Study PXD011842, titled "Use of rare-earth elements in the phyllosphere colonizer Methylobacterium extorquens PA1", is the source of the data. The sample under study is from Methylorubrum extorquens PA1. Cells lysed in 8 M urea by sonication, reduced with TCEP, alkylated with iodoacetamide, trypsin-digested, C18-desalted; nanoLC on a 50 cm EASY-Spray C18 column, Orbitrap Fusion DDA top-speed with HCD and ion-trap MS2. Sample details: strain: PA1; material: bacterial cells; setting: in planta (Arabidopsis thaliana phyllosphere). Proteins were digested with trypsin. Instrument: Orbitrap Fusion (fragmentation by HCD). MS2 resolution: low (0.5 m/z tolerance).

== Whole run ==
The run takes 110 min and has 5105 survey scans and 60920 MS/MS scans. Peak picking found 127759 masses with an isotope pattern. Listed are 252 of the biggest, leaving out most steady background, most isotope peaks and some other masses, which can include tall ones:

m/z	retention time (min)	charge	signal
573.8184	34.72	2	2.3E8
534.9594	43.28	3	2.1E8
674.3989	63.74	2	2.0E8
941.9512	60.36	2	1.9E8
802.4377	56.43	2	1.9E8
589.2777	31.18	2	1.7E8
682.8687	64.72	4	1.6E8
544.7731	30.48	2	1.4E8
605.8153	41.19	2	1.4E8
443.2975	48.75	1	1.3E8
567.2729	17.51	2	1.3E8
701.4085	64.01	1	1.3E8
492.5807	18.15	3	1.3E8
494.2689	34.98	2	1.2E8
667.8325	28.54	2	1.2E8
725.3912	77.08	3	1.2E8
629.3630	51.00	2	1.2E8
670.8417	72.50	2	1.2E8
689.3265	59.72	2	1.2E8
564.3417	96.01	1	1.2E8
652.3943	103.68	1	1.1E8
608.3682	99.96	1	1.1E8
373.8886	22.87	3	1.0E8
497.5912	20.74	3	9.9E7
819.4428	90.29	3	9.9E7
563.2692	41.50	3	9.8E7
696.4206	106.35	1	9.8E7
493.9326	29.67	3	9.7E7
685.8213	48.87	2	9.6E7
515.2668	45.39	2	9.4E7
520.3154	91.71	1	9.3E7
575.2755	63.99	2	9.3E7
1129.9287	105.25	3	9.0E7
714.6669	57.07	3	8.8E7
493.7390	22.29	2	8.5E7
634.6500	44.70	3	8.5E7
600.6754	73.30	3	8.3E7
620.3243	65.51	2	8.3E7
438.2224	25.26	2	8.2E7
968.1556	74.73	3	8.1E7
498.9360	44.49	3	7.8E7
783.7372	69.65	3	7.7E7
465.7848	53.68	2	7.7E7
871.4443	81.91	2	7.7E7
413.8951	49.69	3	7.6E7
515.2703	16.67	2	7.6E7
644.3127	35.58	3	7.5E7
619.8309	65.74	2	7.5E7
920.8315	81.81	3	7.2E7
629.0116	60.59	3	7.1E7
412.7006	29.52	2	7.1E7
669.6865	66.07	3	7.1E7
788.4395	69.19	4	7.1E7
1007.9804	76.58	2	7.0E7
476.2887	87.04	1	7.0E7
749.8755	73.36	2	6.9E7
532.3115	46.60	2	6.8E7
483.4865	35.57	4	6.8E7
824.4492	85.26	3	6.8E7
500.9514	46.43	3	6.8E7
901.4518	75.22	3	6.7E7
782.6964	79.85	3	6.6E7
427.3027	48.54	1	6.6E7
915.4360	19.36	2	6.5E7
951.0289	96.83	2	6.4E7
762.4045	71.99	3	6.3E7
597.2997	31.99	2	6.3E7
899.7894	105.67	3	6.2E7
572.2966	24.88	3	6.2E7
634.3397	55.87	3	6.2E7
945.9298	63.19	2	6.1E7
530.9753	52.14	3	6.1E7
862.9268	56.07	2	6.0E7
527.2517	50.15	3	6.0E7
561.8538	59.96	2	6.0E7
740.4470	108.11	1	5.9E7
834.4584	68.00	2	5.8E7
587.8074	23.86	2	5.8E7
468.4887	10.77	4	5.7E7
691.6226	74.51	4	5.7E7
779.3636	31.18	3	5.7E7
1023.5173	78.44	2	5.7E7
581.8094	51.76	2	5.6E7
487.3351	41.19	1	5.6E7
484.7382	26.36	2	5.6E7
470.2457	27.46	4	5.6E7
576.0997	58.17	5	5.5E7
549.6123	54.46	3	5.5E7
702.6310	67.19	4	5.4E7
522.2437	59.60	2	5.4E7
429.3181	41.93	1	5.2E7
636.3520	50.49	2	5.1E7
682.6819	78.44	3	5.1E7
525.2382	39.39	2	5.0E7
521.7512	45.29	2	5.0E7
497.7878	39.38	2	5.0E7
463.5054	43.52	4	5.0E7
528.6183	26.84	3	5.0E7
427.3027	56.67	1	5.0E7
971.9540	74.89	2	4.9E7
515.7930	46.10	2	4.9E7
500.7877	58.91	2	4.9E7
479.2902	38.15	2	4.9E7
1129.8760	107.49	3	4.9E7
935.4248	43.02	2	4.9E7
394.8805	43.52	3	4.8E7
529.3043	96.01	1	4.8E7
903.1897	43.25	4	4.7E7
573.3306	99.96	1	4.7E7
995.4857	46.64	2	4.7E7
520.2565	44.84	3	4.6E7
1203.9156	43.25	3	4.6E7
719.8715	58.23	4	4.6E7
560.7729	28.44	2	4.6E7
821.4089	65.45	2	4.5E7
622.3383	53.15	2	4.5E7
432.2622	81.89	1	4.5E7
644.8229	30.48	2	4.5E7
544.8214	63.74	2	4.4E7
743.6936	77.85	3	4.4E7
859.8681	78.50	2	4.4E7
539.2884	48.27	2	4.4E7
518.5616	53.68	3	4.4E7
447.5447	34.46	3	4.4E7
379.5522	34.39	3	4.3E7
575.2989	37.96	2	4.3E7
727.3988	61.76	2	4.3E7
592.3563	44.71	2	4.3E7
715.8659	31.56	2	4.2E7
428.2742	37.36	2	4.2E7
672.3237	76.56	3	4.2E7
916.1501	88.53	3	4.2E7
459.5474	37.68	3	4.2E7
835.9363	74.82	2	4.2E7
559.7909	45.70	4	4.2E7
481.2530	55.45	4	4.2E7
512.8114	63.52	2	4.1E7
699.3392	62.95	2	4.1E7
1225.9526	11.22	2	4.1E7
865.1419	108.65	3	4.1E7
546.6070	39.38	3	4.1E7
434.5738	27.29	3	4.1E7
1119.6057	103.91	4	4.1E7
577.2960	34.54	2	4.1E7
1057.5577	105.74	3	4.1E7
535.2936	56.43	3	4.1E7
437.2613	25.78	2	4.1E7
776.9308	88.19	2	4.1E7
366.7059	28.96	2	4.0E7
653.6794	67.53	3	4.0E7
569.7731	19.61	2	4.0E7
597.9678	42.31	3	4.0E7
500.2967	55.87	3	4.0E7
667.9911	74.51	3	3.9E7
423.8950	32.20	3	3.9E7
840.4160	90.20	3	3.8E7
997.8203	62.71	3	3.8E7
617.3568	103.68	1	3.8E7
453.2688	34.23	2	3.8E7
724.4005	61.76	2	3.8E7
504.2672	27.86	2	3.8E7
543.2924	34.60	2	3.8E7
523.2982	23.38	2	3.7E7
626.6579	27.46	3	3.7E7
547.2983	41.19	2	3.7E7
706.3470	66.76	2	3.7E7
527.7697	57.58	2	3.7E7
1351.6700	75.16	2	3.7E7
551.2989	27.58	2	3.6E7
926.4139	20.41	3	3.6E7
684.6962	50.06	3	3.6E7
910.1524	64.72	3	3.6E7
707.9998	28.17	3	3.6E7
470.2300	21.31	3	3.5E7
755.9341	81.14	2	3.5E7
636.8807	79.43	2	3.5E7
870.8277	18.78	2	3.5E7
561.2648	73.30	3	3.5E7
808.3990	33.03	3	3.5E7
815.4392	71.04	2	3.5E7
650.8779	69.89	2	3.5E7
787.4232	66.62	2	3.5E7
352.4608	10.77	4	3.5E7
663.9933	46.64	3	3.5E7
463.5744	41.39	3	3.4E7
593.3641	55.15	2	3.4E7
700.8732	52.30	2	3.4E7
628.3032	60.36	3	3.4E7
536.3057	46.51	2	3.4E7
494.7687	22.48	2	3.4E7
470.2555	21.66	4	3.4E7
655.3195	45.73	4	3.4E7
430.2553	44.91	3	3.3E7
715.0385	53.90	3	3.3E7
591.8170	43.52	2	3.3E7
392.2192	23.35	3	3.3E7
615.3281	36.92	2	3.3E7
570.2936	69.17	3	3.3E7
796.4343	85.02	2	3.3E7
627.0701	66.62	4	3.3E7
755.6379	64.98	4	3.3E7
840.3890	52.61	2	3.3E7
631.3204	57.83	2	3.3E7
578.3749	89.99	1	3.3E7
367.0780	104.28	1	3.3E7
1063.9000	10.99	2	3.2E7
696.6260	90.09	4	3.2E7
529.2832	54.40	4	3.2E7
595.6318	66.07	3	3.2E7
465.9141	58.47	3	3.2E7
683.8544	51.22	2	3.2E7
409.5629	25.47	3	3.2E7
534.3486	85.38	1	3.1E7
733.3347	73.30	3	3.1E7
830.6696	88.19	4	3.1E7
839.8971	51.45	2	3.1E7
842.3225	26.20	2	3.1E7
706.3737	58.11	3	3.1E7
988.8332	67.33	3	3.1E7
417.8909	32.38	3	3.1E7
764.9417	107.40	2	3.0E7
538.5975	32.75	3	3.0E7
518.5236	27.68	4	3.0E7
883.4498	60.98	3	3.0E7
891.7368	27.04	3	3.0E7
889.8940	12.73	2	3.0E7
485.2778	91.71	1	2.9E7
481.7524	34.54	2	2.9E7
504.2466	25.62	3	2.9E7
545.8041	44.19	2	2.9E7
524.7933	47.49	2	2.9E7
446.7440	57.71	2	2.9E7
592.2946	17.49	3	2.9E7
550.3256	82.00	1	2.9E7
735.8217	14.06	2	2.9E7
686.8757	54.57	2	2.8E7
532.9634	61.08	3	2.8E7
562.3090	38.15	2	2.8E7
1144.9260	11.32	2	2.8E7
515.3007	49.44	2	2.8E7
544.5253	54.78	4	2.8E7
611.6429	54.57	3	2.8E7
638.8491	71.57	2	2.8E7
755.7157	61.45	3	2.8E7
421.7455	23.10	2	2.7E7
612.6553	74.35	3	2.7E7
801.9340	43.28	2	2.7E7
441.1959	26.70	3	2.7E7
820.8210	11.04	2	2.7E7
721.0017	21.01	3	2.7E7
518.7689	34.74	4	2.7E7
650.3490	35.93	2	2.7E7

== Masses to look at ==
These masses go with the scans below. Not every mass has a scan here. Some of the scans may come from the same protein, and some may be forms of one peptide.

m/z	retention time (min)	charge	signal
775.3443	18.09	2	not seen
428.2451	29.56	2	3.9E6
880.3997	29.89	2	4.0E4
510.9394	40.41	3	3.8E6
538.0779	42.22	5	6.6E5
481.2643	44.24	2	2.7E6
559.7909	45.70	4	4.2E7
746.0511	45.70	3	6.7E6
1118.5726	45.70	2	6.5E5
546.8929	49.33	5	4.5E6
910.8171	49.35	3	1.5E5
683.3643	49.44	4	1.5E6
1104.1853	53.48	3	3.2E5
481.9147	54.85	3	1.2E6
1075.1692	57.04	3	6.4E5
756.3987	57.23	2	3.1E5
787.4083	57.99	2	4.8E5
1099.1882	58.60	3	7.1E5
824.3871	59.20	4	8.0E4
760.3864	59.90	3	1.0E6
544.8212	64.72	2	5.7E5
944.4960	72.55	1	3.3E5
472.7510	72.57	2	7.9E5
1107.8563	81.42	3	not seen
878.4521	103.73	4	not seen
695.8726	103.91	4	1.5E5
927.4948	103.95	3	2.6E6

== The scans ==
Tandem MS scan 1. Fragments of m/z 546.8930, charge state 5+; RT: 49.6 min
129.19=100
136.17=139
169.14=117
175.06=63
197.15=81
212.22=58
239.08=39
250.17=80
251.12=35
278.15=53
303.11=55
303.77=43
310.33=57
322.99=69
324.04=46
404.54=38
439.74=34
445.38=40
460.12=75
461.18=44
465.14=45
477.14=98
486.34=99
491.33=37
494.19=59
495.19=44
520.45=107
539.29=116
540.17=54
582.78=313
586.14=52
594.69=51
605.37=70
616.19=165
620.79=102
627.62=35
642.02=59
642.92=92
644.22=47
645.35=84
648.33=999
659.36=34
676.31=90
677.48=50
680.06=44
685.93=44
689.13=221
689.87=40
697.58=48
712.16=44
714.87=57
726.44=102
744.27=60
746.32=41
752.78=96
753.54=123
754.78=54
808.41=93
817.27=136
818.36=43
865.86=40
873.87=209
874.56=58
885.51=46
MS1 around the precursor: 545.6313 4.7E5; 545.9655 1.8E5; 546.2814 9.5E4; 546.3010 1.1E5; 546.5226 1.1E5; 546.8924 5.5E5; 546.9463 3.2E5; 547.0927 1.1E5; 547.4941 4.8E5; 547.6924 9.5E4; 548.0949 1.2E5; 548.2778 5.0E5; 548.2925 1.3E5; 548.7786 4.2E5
Candidate sequences: {"NYAQQALPVLQQHYAHAQRLPGAR": "near certain, 99%"}
Interpreted peaks: 175.06: y1 | 303.11: y3 | 689.13: y12++ | 752.78: y13++ | 817.27: y14++ | 873.87: y15++ | 582.78: y15+++ | 648.33: y17+++ | 278.15: b2 | 477.14: b4 | 605.37: b5 | 676.31: b6 | 645.35: b17+++ | 250.17: a2 | 136.17: imm. Y | 677.48: b6 13C

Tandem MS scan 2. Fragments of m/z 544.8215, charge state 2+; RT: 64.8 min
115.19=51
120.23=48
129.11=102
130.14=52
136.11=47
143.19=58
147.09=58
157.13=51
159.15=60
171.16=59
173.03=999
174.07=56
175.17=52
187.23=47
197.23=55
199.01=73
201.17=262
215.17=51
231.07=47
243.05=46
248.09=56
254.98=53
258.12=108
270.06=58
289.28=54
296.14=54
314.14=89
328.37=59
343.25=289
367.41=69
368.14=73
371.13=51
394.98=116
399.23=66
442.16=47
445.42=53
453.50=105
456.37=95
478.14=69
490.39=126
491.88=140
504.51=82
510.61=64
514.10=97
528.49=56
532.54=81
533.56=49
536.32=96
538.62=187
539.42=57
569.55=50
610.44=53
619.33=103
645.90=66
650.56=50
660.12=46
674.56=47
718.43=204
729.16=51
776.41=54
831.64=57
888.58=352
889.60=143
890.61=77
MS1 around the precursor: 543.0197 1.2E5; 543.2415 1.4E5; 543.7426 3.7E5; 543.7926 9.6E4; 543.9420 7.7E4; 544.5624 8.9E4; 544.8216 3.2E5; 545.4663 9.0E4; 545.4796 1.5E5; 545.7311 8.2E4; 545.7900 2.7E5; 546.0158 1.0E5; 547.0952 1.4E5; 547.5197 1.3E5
Candidate sequences: {"TVGLVEFPVK": "near certain, 99%"}
Interpreted peaks: 147.09: y1 | 343.25: y3 | 490.39: y4 | 619.33: y5 | 718.43: y6 | 888.58: y8 | 201.17: b2 | 258.12: b3 | 129.11: y1-H2O | 173.03: a2 | 120.23: imm. F | 889.60: y8 13C

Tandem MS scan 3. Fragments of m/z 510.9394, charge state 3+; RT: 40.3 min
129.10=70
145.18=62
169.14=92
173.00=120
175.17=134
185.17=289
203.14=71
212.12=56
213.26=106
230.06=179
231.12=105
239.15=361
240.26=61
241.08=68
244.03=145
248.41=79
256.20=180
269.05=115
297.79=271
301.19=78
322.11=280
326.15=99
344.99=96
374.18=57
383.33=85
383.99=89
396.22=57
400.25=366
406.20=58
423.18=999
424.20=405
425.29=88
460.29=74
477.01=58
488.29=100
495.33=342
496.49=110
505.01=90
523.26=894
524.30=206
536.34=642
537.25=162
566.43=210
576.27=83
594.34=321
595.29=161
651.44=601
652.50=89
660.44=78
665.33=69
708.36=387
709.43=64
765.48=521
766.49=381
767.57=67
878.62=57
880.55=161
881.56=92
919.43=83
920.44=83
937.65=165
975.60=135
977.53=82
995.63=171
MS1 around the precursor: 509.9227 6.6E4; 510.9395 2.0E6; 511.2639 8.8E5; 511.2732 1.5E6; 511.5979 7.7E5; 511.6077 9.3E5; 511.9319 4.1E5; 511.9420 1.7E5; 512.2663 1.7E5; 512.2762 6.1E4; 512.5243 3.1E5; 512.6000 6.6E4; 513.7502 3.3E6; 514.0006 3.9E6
Candidate sequences: {"VRPAVAGDGGDITFR": "near certain, 99%"}
Interpreted peaks: 175.17: y1 | 322.11: y2 | 423.18: y3 | 212.12: y3++ | 536.34: y4 | 708.36: y6 | 765.48: y7 | 383.33: y7++ | 937.65: y9 | 256.20: b2 | 523.26: b5 | 594.34: b6 | 297.79: b6++ | 383.99: b8++ | 995.63: b11 | 374.18: y7-H2O++ | 460.29: y9-H2O++ | 239.15: b2-NH3 | 977.53: b11-H2O | 396.22: a4 | 566.43: a6 | 326.15: b7++ or y5++ | 651.44: y5 or b7 | 880.55: y8 or b10 | 524.30: b5 13C | 537.25: y4 13C | 595.29: b6 13C | 709.43: y6 13C

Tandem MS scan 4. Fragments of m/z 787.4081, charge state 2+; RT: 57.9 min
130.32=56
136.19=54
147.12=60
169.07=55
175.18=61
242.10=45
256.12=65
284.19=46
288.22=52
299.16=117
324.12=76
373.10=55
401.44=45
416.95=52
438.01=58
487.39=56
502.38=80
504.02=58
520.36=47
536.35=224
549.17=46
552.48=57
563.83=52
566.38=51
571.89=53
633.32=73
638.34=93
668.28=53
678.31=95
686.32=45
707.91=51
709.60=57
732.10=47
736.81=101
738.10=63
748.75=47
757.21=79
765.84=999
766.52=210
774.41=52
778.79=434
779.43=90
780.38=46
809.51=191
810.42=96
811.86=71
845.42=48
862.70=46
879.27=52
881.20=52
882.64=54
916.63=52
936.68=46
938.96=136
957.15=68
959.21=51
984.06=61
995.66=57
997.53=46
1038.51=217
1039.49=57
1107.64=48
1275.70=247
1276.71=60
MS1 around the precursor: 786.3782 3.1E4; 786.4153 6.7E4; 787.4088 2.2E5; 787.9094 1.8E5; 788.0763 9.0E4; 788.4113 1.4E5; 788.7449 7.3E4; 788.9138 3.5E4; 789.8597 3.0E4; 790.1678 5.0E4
Against scan 3, this peptide measures about 43.01 Da heavier. Recurring here: that scan's y1 and y4. Shifted by that mass: scan 3's b2 to 299.16, b5 to 566.38, b11 to 1038.51.
Candidate sequences: {"(carb)-VRPAVAGDGGDITFR": "likely, 75%"}
Interpreted peaks: 175.18: y1 | 536.35: y4 | 1107.64: y11 | 1275.70: y13 | 638.34: y13++ | 299.16: b2 | 566.38: b5 | 809.51: b8 | 1038.51: b11 | 633.32: y5-H2O | 778.79: parent-H2O++ | 810.42: b8 13C | 1039.49: b11 13C | 1276.71: y13 13C

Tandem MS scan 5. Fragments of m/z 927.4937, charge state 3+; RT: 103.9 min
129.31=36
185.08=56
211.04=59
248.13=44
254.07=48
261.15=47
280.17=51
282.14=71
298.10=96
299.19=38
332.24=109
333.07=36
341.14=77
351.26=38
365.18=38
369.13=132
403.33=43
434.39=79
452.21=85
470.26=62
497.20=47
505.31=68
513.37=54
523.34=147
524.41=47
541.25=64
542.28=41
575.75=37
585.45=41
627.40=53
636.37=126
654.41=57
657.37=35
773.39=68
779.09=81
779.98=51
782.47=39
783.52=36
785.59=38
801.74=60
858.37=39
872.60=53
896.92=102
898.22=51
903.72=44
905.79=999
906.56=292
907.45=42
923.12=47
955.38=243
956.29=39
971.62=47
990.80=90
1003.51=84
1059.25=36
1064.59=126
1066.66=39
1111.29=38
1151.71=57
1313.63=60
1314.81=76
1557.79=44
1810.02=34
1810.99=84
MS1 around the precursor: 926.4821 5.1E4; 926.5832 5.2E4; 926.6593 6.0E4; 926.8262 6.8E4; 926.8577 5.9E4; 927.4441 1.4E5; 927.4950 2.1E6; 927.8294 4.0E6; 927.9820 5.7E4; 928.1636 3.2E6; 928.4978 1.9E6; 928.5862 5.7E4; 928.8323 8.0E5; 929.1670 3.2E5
Candidate sequences: {"SPLATALFAVPGVSGVYFGHDFISVTK": "near certain, 99%"}
Interpreted peaks: 248.13: y2 | 434.39: y4 | 1003.51: y9 | 575.75: y10++ | 1313.63: y11 | 657.37: y11++ | 779.09: y14++ | 1810.02: y17 | 905.79: y17++ | 955.38: y18++ | 990.80: y19++ | 185.08: b2 | 298.10: b3 | 369.13: b4 | 470.26: b5 | 541.25: b6 | 654.41: b7 | 872.60: b9 | 971.62: b10 | 280.17: b3-H2O | 351.26: b4-H2O | 452.21: b5-H2O | 523.34: b6-H2O | 636.37: b7-H2O | 773.39: a8 | 896.92: y17-NH3++ or y17-H2O++ | 524.41: b6-H2O 13C

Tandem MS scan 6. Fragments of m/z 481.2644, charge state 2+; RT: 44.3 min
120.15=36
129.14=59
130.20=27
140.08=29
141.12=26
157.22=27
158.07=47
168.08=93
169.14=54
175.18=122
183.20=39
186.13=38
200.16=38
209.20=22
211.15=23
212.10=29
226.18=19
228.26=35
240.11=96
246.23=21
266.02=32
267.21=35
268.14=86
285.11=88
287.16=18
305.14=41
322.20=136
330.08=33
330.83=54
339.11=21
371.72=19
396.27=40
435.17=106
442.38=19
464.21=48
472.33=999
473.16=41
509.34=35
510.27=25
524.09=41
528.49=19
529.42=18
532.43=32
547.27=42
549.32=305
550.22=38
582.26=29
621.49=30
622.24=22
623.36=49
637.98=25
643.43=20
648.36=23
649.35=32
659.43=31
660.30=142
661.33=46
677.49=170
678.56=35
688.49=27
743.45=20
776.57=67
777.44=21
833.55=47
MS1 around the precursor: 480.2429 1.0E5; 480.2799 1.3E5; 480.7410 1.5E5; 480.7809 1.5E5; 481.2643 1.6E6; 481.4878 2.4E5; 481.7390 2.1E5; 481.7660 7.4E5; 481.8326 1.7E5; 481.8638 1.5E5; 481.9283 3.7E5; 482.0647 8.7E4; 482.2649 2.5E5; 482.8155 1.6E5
Candidate sequences: {"QGVQNLFR": "near certain, 99%"}
Interpreted peaks: 175.18: y1 | 322.20: y2 | 435.17: y3 | 549.32: y4 | 677.49: y5 | 776.57: y6 | 833.55: y7 | 186.13: b2 | 285.11: b3 | 157.22: y1-H2O | 660.30: y5-NH3 | 168.08: b2-H2O | 267.21: b3-H2O | 268.14: b3-NH3 | 396.27: b4-NH3 | 509.34: b5-H2O | 623.36: b6-NH3 | 472.33: parent-H2O++ | 120.15: imm. F | 550.22: y4 13C | 661.33: y5-NH3 13C | 678.56: y5 13C | 777.44: y6 13C

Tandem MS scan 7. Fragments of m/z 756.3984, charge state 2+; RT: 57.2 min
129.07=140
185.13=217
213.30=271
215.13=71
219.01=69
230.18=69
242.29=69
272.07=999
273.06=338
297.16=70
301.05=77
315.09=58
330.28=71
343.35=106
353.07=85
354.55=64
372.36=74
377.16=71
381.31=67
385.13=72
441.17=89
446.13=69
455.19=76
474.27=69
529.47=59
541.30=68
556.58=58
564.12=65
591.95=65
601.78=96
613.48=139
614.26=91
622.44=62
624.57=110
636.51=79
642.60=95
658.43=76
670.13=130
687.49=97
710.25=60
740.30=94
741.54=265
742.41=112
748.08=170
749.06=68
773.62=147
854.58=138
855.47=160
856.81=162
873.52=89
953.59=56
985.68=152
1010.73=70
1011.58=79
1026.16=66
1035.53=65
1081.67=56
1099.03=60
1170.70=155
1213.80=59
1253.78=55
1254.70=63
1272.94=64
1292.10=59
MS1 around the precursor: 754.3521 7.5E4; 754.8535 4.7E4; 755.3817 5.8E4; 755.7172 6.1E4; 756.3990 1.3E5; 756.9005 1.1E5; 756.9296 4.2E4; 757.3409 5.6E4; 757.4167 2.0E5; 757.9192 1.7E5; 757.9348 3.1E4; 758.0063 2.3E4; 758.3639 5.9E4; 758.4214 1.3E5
Candidate sequences: {"LVMSAGVIQPEDPR": "near certain, 99%"}
Interpreted peaks: 272.07: y2 | 613.48: y5 | 741.54: y6 | 854.58: y7 | 953.59: y8 | 1010.73: y9 | 1081.67: y10 | 213.30: b2 | 658.43: b7 | 185.13: a2 | 474.27: a5 | 742.41: y6 13C

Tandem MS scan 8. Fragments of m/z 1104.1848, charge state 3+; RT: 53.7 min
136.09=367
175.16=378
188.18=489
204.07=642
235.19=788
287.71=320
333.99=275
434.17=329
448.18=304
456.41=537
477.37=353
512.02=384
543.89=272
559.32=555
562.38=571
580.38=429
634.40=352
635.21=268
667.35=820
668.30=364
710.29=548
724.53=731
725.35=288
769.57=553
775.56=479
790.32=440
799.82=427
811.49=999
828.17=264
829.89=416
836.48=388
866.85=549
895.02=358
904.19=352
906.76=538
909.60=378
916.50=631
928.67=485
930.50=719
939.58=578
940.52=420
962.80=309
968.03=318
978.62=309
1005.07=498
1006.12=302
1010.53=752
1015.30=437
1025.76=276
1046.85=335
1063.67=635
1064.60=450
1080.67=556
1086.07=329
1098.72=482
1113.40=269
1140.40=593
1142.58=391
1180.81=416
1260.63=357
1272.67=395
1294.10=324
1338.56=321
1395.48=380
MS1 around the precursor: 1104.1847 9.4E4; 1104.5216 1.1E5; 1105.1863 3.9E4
Candidate sequences: {"VYGQQQVM(ox)AHQM(ox)SISMAQSYAQSGPNPALR": "long shot, 35%", "VYGQQQVM(ox)AHQMSISM(ox)AQSYAQSGPNPALR": "long shot, 30%", "VYGQQQVMAHQM(ox)SISM(ox)AQSYAQSGPNPALR": "long shot, 20%"}
The fragments leave the site open.
Interpreted peaks (best match): 175.16: y1 | 456.41: y4 | 667.35: y6 | 333.99: y6++ | 724.53: y7 | 811.49: y8 | 939.58: y9 | 1010.53: y10 | 1260.63: y12 | 448.18: b4 | 1025.76: b18++ | 1294.10: b23++ | 235.19: a2 | 136.09: imm. Y | 668.30: y6 13C | 725.35: y7 13C | 940.52: y9 13C

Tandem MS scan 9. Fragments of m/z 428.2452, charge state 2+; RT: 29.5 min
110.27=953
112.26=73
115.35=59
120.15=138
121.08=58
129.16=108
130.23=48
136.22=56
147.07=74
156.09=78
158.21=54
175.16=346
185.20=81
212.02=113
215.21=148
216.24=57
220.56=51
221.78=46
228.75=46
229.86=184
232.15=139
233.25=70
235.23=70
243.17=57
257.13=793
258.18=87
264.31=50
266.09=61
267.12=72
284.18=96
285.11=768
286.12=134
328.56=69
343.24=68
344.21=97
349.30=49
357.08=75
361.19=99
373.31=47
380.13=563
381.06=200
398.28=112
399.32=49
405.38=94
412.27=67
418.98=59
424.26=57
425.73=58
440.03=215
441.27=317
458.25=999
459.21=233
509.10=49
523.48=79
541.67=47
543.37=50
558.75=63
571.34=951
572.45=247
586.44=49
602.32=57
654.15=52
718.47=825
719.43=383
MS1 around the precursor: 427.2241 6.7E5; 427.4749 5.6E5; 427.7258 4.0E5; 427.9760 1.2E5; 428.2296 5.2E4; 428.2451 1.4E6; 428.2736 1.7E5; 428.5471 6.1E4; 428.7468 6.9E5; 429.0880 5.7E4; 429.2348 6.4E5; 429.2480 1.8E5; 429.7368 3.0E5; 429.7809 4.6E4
Candidate sequences: {"HFLPSVR": "near certain, 98%"}
Interpreted peaks: 175.16: y1 | 361.19: y3 | 458.25: y4 | 229.86: y4++ | 571.34: y5 | 718.47: y6 | 285.11: b2 | 398.28: b3 | 343.24: y3-H2O | 344.21: y3-NH3 | 441.27: y4-NH3 | 267.12: b2-H2O | 380.13: b3-H2O | 257.13: a2 | 120.15: imm. F | 381.06: b3-H2O 13C | 459.21: y4 13C | 572.45: y5 13C | 719.43: y6 13C

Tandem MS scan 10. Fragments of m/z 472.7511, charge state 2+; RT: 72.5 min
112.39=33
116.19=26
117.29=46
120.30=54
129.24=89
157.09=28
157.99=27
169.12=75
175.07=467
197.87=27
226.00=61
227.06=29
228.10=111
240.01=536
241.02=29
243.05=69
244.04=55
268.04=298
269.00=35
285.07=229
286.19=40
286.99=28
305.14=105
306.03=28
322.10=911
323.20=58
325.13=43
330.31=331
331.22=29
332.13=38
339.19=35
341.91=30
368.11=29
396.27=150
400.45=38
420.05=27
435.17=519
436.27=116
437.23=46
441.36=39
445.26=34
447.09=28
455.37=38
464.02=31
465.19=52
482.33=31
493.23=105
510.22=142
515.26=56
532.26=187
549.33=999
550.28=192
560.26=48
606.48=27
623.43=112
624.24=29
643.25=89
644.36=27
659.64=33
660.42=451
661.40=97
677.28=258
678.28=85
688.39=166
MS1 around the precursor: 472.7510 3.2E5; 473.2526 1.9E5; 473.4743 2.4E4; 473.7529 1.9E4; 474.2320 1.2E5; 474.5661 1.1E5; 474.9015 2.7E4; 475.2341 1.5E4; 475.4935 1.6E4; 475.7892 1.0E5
Compared with scan 6, the neutral mass is about 17.03 Da lighter. Recurring here: scan 6's y1, y2, y3, y4 and y5. Moved by the same mass: scan 6's b2 to 169.12, b3 to 268.04.
Candidate sequences: {"(pyro)-QGVQNLFR": "near certain, 99%"}
Interpreted peaks: 175.07: y1 | 322.10: y2 | 435.17: y3 | 549.33: y4 | 677.28: y5 | 169.12: b2 | 268.04: b3 | 396.27: b4 | 510.22: b5 | 623.43: b6 | 157.09: y1-H2O | 305.14: y2-NH3 | 532.26: y4-NH3 | 493.23: b5-NH3 | 240.01: a3 | 436.27: y3 13C | 550.28: y4 13C | 624.24: b6 13C | 678.28: y5 13C

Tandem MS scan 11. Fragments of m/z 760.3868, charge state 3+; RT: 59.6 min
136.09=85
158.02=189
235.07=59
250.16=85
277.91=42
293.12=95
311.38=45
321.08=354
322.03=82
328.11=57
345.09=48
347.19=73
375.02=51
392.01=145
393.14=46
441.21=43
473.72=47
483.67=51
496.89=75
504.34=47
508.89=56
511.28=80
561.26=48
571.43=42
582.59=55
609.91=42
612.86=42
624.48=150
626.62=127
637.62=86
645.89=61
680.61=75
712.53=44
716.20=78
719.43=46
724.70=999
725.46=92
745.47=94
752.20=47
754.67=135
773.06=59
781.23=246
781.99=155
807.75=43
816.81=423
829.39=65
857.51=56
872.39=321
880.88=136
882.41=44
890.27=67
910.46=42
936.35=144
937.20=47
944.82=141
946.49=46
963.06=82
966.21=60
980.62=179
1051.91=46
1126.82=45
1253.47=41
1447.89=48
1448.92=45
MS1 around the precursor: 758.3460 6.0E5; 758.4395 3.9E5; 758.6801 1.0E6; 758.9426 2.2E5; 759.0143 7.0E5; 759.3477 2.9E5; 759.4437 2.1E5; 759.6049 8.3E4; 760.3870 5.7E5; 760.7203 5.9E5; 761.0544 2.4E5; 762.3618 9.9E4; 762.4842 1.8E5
Candidate sequences: {"(carb)-NYAQQALPVLQQHYAHAQR": "very likely, 85%"}
Interpreted peaks: 511.28: y4 | 745.47: y6 | 882.41: y7 | 724.70: y12++ | 781.23: y13++ | 816.81: y14++ | 880.88: y15++ | 158.02: b1 | 321.08: b2 | 392.01: b3 | 719.43: b6 | 571.43: b10++ | 375.02: b3-NH3 | 293.12: a2 | 626.62: y10++ or b11-H2O++ | 944.82: y16++ or b16-H2O++ | 754.67: parent-H2O+++ | 136.09: imm. Y | 393.14: b3 13C

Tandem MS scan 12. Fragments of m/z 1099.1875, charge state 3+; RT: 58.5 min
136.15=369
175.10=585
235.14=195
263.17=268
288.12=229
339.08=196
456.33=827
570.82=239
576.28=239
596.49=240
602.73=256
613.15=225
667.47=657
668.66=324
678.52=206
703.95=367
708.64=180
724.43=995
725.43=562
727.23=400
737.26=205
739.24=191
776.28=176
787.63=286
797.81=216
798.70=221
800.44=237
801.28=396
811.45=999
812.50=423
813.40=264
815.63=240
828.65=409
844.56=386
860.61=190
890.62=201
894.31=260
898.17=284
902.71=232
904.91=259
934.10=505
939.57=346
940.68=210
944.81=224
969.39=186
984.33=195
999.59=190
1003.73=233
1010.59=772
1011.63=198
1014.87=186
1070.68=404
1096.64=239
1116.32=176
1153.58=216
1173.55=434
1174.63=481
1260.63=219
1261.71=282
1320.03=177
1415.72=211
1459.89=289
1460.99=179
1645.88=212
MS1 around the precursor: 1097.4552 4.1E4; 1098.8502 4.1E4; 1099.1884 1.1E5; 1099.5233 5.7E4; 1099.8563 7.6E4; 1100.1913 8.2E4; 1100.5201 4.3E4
Candidate sequences: {"VYGQQQVMAHQM(ox)SISMAQSYAQSGPNPALR selected as M+1": "very likely, 90%"}
Interpreted peaks: 175.10: y1 | 288.12: y2 | 456.33: y4 | 667.47: y6 | 724.43: y7 | 811.45: y8 | 1010.59: y10 | 1173.55: y11 | 1260.63: y12 | 263.17: b2 | 576.28: b5 | 235.14: a2 | 939.57: y9 or y18++ | 1459.89: y14 or b27-H2O++ | 136.15: imm. Y | 668.66: y6 13C | 725.43: y7 13C | 812.50: y8 13C | 1011.63: y10 13C

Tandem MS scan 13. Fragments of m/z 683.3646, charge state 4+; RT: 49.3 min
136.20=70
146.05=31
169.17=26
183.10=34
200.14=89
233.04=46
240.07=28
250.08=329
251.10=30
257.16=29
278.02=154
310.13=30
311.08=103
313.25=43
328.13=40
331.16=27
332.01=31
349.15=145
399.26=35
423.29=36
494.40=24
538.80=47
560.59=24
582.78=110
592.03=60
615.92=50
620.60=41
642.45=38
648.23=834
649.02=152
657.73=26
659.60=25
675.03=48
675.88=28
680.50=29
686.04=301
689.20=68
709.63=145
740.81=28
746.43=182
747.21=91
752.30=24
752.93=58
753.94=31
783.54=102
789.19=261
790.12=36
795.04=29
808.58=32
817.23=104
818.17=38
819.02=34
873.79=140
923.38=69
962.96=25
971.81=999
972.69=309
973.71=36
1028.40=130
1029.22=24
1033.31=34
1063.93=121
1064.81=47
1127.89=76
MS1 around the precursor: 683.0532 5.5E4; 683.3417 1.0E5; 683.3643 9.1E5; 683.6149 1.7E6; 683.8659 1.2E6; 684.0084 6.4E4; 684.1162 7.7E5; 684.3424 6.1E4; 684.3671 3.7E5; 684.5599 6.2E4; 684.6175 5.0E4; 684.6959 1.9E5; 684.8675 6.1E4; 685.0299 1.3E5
Same neutral mass as scan 1, at another charge and at about the same time. The peaks in common include that scan's b2, y13++, y14++, y15++, y15+++ and y17+++.
Candidate sequences: {"NYAQQALPVLQQHYAHAQRLPGAR": "near certain, 99%"}
Interpreted peaks: 752.93: y13++ | 817.23: y14++ | 873.79: y15++ | 582.78: y15+++ | 971.81: y17++ | 648.23: y17+++ | 1028.40: y18++ | 686.04: y18+++ | 1063.93: y19++ | 709.63: y19+++ | 278.02: b2 | 349.15: b3 | 789.19: b7 | 746.43: b13++ | 331.16: b3-H2O | 332.01: b3-NH3 | 250.08: a2 | 136.20: imm. Y | 790.12: b7 13C

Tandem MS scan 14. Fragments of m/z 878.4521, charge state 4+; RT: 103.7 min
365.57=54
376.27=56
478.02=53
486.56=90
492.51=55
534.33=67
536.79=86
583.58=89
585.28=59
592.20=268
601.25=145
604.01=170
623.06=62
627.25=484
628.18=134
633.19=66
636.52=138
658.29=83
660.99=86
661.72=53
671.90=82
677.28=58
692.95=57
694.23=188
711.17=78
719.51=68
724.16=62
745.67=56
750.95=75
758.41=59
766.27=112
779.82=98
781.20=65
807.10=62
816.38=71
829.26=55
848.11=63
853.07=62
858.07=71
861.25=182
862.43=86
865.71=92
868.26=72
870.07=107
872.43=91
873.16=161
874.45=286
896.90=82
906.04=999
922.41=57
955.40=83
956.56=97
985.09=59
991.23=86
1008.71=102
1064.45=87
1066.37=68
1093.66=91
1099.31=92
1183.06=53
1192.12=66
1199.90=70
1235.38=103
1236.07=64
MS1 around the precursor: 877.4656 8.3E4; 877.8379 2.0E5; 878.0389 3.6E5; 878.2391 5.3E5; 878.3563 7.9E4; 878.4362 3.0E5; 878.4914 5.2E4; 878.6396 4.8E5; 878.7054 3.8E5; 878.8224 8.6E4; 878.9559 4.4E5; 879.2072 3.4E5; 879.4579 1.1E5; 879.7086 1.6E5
Candidate sequences: {"DTASAERSPLATALFAVPGVSGVYFGHDFISVTK": "very likely, 90%"}
Interpreted peaks: 694.23: y6 | 604.01: y17+++ | 955.40: y18++ | 660.99: y19+++ | 1064.45: y20++ | 601.25: b12++ | 636.52: b13++ | 692.95: b14++ | 766.27: b15++ | 627.25: b13-H2O++

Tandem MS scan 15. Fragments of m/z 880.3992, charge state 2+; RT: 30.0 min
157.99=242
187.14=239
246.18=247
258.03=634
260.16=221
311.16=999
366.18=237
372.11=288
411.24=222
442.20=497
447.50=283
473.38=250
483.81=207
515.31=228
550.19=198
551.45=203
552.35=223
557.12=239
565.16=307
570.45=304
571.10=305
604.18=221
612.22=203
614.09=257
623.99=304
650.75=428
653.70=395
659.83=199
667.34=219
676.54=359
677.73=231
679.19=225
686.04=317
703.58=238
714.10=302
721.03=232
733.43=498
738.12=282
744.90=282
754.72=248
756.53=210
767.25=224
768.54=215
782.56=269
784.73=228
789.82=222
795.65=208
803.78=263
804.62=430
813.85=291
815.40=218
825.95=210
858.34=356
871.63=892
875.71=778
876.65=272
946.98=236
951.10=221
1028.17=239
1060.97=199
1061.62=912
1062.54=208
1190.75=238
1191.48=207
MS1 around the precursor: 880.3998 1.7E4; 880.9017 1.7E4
Candidate sequences: {"(pyro)-QAQMQEGEAAETEKAR": "near certain, 99%"}
Interpreted peaks: 246.18: y2 | 733.43: y6 | 804.62: y7 | 875.71: y8 | 1061.62: y10 | 1190.75: y11 | 659.83: y12++ | 311.16: b3 | 442.20: b4 | 570.45: b5 | 756.53: b7 | 552.35: b5-H2O | 871.63: parent-H2O++ | 876.65: y8 13C | 1062.54: y10 13C

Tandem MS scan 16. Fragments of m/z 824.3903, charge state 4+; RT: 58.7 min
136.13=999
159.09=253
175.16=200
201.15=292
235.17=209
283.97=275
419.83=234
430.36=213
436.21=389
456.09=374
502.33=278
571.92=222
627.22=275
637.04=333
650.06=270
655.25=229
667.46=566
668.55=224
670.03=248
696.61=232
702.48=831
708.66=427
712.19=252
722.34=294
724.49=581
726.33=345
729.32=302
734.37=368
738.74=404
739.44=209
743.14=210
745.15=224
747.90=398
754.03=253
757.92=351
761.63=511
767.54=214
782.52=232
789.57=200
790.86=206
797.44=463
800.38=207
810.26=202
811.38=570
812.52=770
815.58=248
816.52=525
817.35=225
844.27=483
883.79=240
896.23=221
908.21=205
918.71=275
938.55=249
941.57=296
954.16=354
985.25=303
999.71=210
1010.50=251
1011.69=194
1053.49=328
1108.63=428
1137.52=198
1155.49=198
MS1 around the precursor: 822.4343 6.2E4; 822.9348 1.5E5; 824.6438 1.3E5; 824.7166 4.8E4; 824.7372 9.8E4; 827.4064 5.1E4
Candidate sequences: {"VYGQQQVM(ox)AHQMSISMAQSYAQSGPNPALR": "long shot, 35%", "VYGQQQVMAHQMSISM(ox)AQSYAQSGPNPALR": "long shot, 30%", "VYGQQQVMAHQM(ox)SISMAQSYAQSGPNPALR": "long shot, 25%"}
The fragments leave the site open.
Interpreted peaks (best match): 175.16: y1 | 456.09: y4 | 667.46: y6 | 724.49: y7 | 811.38: y8 | 1010.50: y10 | 896.23: y17++ | 1137.52: y21++ | 782.52: y22+++ | 918.71: b16++ | 954.16: b17++ | 235.17: a2 | 136.13: imm. Y | 668.55: y6 13C | 1011.69: y10 13C

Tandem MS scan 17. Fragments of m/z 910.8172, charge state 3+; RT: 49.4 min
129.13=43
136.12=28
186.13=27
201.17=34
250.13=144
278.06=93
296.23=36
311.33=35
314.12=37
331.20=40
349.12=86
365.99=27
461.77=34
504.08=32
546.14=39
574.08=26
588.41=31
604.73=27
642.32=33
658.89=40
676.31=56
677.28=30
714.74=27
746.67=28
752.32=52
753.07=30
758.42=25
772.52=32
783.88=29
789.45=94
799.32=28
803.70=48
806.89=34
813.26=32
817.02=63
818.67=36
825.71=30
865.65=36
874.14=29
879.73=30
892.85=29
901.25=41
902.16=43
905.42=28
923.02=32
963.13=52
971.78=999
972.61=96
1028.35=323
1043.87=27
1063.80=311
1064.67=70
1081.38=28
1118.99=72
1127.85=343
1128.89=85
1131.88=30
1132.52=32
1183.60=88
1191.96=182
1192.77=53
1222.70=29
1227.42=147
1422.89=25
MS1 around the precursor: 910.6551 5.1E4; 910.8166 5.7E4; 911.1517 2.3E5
The same neutral mass as scan 13, at another charge and at about the same time. Shared peaks include that scan's b2, b3, b7, y13++, y14++, y17++, y18++ and y19++.
Candidate sequences: {"NYAQQALPVLQQHYAHAQRLPGAR": "very likely, 90%"}
Interpreted peaks: 753.07: y13++ | 817.02: y14++ | 971.78: y17++ | 1028.35: y18++ | 1063.80: y19++ | 1127.85: y20++ | 1191.96: y21++ | 1227.42: y22++ | 278.06: b2 | 349.12: b3 | 676.31: b6 | 789.45: b7 | 1222.70: y11-NH3 | 1183.60: y21-NH3++ | 331.20: b3-H2O | 250.13: a2 | 136.12: imm. Y | 677.28: b6 13C

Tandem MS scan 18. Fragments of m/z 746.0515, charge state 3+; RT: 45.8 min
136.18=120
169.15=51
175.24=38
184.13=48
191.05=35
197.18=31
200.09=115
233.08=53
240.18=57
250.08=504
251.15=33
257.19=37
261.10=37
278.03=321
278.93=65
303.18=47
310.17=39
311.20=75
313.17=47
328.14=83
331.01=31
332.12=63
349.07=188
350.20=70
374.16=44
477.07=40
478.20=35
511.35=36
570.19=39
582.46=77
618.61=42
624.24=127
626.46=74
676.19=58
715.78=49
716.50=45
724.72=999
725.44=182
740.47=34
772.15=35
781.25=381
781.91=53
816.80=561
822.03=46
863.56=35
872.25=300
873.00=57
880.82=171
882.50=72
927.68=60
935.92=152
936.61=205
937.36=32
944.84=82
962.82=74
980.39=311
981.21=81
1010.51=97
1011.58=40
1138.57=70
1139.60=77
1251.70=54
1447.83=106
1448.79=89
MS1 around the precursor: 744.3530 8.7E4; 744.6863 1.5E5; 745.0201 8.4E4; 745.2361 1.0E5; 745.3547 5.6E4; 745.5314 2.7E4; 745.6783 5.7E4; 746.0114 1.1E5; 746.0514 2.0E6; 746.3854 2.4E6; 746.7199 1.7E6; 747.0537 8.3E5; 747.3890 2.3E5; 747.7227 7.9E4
Relative to scan 11, this peptide measures about 43.01 Da lighter. The peaks in common include that scan's y4, y7, y12++, y13++, y14++ and y15++. Shifted by that mass: scan 11's b2 to 278.03, b3 to 349.07.
Candidate sequences: {"NYAQQALPVLQQHYAHAQR": "near certain, 99%"}
Interpreted peaks: 303.18: y2 | 374.16: y3 | 511.35: y4 | 582.46: y5 | 882.50: y7 | 1010.51: y8 | 1138.57: y9 | 1251.70: y10 | 626.46: y10++ | 1447.83: y12 | 724.72: y12++ | 781.25: y13++ | 816.80: y14++ | 880.82: y15++ | 944.84: y16++ | 980.39: y17++ | 278.03: b2 | 349.07: b3 | 477.07: b4 | 863.56: b15++ | 261.10: b2-NH3 | 332.12: b3-NH3 | 250.08: a2 | 935.92: y16-NH3++ or y16-H2O++ | 136.18: imm. Y | 1011.58: y8 13C | 1448.79: y12 13C

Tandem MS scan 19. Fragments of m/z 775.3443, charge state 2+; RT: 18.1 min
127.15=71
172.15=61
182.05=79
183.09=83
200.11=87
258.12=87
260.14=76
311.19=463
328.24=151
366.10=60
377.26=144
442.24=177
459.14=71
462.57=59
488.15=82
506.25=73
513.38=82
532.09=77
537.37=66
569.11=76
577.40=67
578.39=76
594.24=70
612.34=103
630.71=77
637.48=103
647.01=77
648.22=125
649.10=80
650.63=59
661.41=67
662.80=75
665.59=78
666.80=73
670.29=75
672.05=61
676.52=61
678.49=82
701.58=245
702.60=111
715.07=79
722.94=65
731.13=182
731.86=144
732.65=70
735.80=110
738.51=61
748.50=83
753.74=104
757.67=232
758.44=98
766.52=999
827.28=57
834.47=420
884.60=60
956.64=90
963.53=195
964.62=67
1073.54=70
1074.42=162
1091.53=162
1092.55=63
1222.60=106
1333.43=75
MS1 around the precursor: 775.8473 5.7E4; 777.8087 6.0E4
Candidate sequences: {"QAQMQEGEAAETEK": "near certain, 99%"}
Interpreted peaks: 377.26: y3 | 506.25: y4 | 577.40: y5 | 834.47: y8 | 963.53: y9 | 1091.53: y10 | 1222.60: y11 | 200.11: b2 | 328.24: b3 | 459.14: b4 | 258.12: y2-H2O | 1073.54: y10-H2O | 1074.42: y10-NH3 | 537.37: y10-H2O++ | 182.05: b2-H2O | 183.09: b2-NH3 | 311.19: b3-NH3 | 442.24: b4-NH3 | 172.15: a2 | 766.52: parent-H2O++ | 964.62: y9 13C | 1092.55: y10 13C

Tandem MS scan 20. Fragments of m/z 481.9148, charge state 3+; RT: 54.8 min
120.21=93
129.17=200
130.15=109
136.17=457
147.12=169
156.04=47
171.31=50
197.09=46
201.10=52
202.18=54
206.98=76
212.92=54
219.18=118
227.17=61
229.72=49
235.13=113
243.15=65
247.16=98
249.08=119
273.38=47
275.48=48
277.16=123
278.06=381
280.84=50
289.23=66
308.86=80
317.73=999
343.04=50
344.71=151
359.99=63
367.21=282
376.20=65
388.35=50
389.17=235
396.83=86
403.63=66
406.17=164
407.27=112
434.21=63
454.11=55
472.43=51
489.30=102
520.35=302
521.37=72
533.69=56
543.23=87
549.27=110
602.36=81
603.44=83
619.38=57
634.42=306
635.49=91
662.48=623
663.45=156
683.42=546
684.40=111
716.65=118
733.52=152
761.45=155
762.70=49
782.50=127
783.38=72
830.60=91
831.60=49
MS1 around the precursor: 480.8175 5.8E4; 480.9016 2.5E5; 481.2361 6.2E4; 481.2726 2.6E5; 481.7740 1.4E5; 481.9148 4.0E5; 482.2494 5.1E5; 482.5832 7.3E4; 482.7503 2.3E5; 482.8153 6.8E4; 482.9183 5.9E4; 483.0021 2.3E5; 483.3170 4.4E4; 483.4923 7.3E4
Candidate sequences: {"GYRDGIVYLEMK": "near certain, 99%"}
Interpreted peaks: 147.12: y1 | 278.06: y2 | 407.27: y3 | 520.35: y4 | 683.42: y5 | 782.50: y6 | 549.27: b5 | 662.48: b6 | 761.45: b7 | 129.17: y1-H2O | 603.44: y10-H2O++ | 136.17: imm. Y | 521.37: y4 13C | 663.45: b6 13C | 684.40: y5 13C | 783.38: y6 13C

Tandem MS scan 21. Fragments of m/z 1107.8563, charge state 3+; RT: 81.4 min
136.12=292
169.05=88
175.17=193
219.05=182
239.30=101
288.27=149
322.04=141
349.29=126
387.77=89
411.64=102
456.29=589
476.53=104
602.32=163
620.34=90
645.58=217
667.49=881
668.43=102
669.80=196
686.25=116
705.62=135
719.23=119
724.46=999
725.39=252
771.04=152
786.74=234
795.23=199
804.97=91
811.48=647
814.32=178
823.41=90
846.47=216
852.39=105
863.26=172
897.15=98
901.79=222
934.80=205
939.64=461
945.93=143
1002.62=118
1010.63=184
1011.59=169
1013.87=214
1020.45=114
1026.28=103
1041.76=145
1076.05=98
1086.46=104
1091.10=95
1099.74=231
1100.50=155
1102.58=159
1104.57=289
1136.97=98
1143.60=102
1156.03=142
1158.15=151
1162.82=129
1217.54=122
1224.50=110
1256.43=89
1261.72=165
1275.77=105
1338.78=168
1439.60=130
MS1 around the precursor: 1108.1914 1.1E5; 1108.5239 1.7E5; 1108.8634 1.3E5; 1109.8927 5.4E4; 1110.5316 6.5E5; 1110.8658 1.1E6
Candidate sequences: unknown

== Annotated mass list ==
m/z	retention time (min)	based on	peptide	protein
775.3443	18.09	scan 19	QAQMQEGEAAETEK	DUF502 domain-containing protein (A0A2N9AKT1)
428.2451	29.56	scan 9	HFLPSVR	NifU family protein (A0A1S1P615)
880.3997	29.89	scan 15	(pyro)-QAQMQEGEAAETEKAR	DUF502 domain-containing protein (A0A2N9AKT1)
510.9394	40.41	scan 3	VRPAVAGDGGDITFR	NifU family protein (A0A1S1P615)
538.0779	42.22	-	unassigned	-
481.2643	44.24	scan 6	QGVQNLFR	NifU family protein (A0A1S1P615)
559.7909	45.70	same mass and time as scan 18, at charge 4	NYAQQALPVLQQHYAHAQR	DUF305 domain-containing protein (A0A1S1P4X6)
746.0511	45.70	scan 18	NYAQQALPVLQQHYAHAQR	DUF305 domain-containing protein (A0A1S1P4X6)
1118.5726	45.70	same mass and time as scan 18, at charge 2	NYAQQALPVLQQHYAHAQR	DUF305 domain-containing protein (A0A1S1P4X6)
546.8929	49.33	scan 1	NYAQQALPVLQQHYAHAQRLPGAR	DUF305 domain-containing protein (A0A1S1P4X6)
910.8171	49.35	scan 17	NYAQQALPVLQQHYAHAQRLPGAR	DUF305 domain-containing protein (A0A1S1P4X6)
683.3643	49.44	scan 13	NYAQQALPVLQQHYAHAQRLPGAR	DUF305 domain-containing protein (A0A1S1P4X6)
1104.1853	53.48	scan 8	VYGQQQVM(ox)AHQM(ox)SISMAQSYAQSGPNPALR (site uncertain)	DUF305 domain-containing protein (A0A1S1P4X6)
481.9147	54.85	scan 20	GYRDGIVYLEMK	NifU family protein (A0A1S1P615)
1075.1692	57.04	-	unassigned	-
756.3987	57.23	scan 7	LVMSAGVIQPEDPR	DUF502 domain-containing protein (A0A2N9AKT1)
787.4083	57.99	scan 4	(carb)-VRPAVAGDGGDITFR (uncertain)	NifU family protein (A0A1S1P615), if the peptide is right
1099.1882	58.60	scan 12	VYGQQQVMAHQM(ox)SISMAQSYAQSGPNPALR selected as M+1	DUF305 domain-containing protein (A0A1S1P4X6)
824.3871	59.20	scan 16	VYGQQQVM(ox)AHQMSISMAQSYAQSGPNPALR (site uncertain)	DUF305 domain-containing protein (A0A1S1P4X6)
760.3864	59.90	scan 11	(carb)-NYAQQALPVLQQHYAHAQR	DUF305 domain-containing protein (A0A1S1P4X6)
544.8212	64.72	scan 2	TVGLVEFPVK	DUF502 domain-containing protein (A0A2N9AKT1)
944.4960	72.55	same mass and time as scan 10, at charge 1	(pyro)-QGVQNLFR	NifU family protein (A0A1S1P615)
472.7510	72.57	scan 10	(pyro)-QGVQNLFR	NifU family protein (A0A1S1P615)
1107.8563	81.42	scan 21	unassigned	-
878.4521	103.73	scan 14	DTASAERSPLATALFAVPGVSGVYFGHDFISVTK	NifU family protein (A0A1S1P615)
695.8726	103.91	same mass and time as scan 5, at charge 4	SPLATALFAVPGVSGVYFGHDFISVTK	NifU family protein (A0A1S1P615)
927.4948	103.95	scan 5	SPLATALFAVPGVSGVYFGHDFISVTK	NifU family protein (A0A1S1P615)

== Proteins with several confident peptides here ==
- Scans 1, 8, 11, 12, 13, 16, 17 and 18: 3 peptides of DUF305 domain-containing protein (BK022_10350, A0A1S1P4X6, Methylorubrum extorquens). These scans cover residues 183-236 of its 236 residues.
- Scans 2, 7, 15 and 19: 4 peptides of DUF502 domain-containing protein (TK0001_1291, A0A2N9AKT1, Methylorubrum extorquens). These scans cover residues 156-165, 233-246 and 258-273 of its 281 residues.
- Scans 3, 5, 6, 9, 10, 14 and 20: 6 peptides of NifU family protein (BK022_10480, A0A1S1P615, Methylorubrum extorquens). These scans cover residues 32-65, 128-154 and 169-183 of its 188 residues. Scan 4 may belong here too.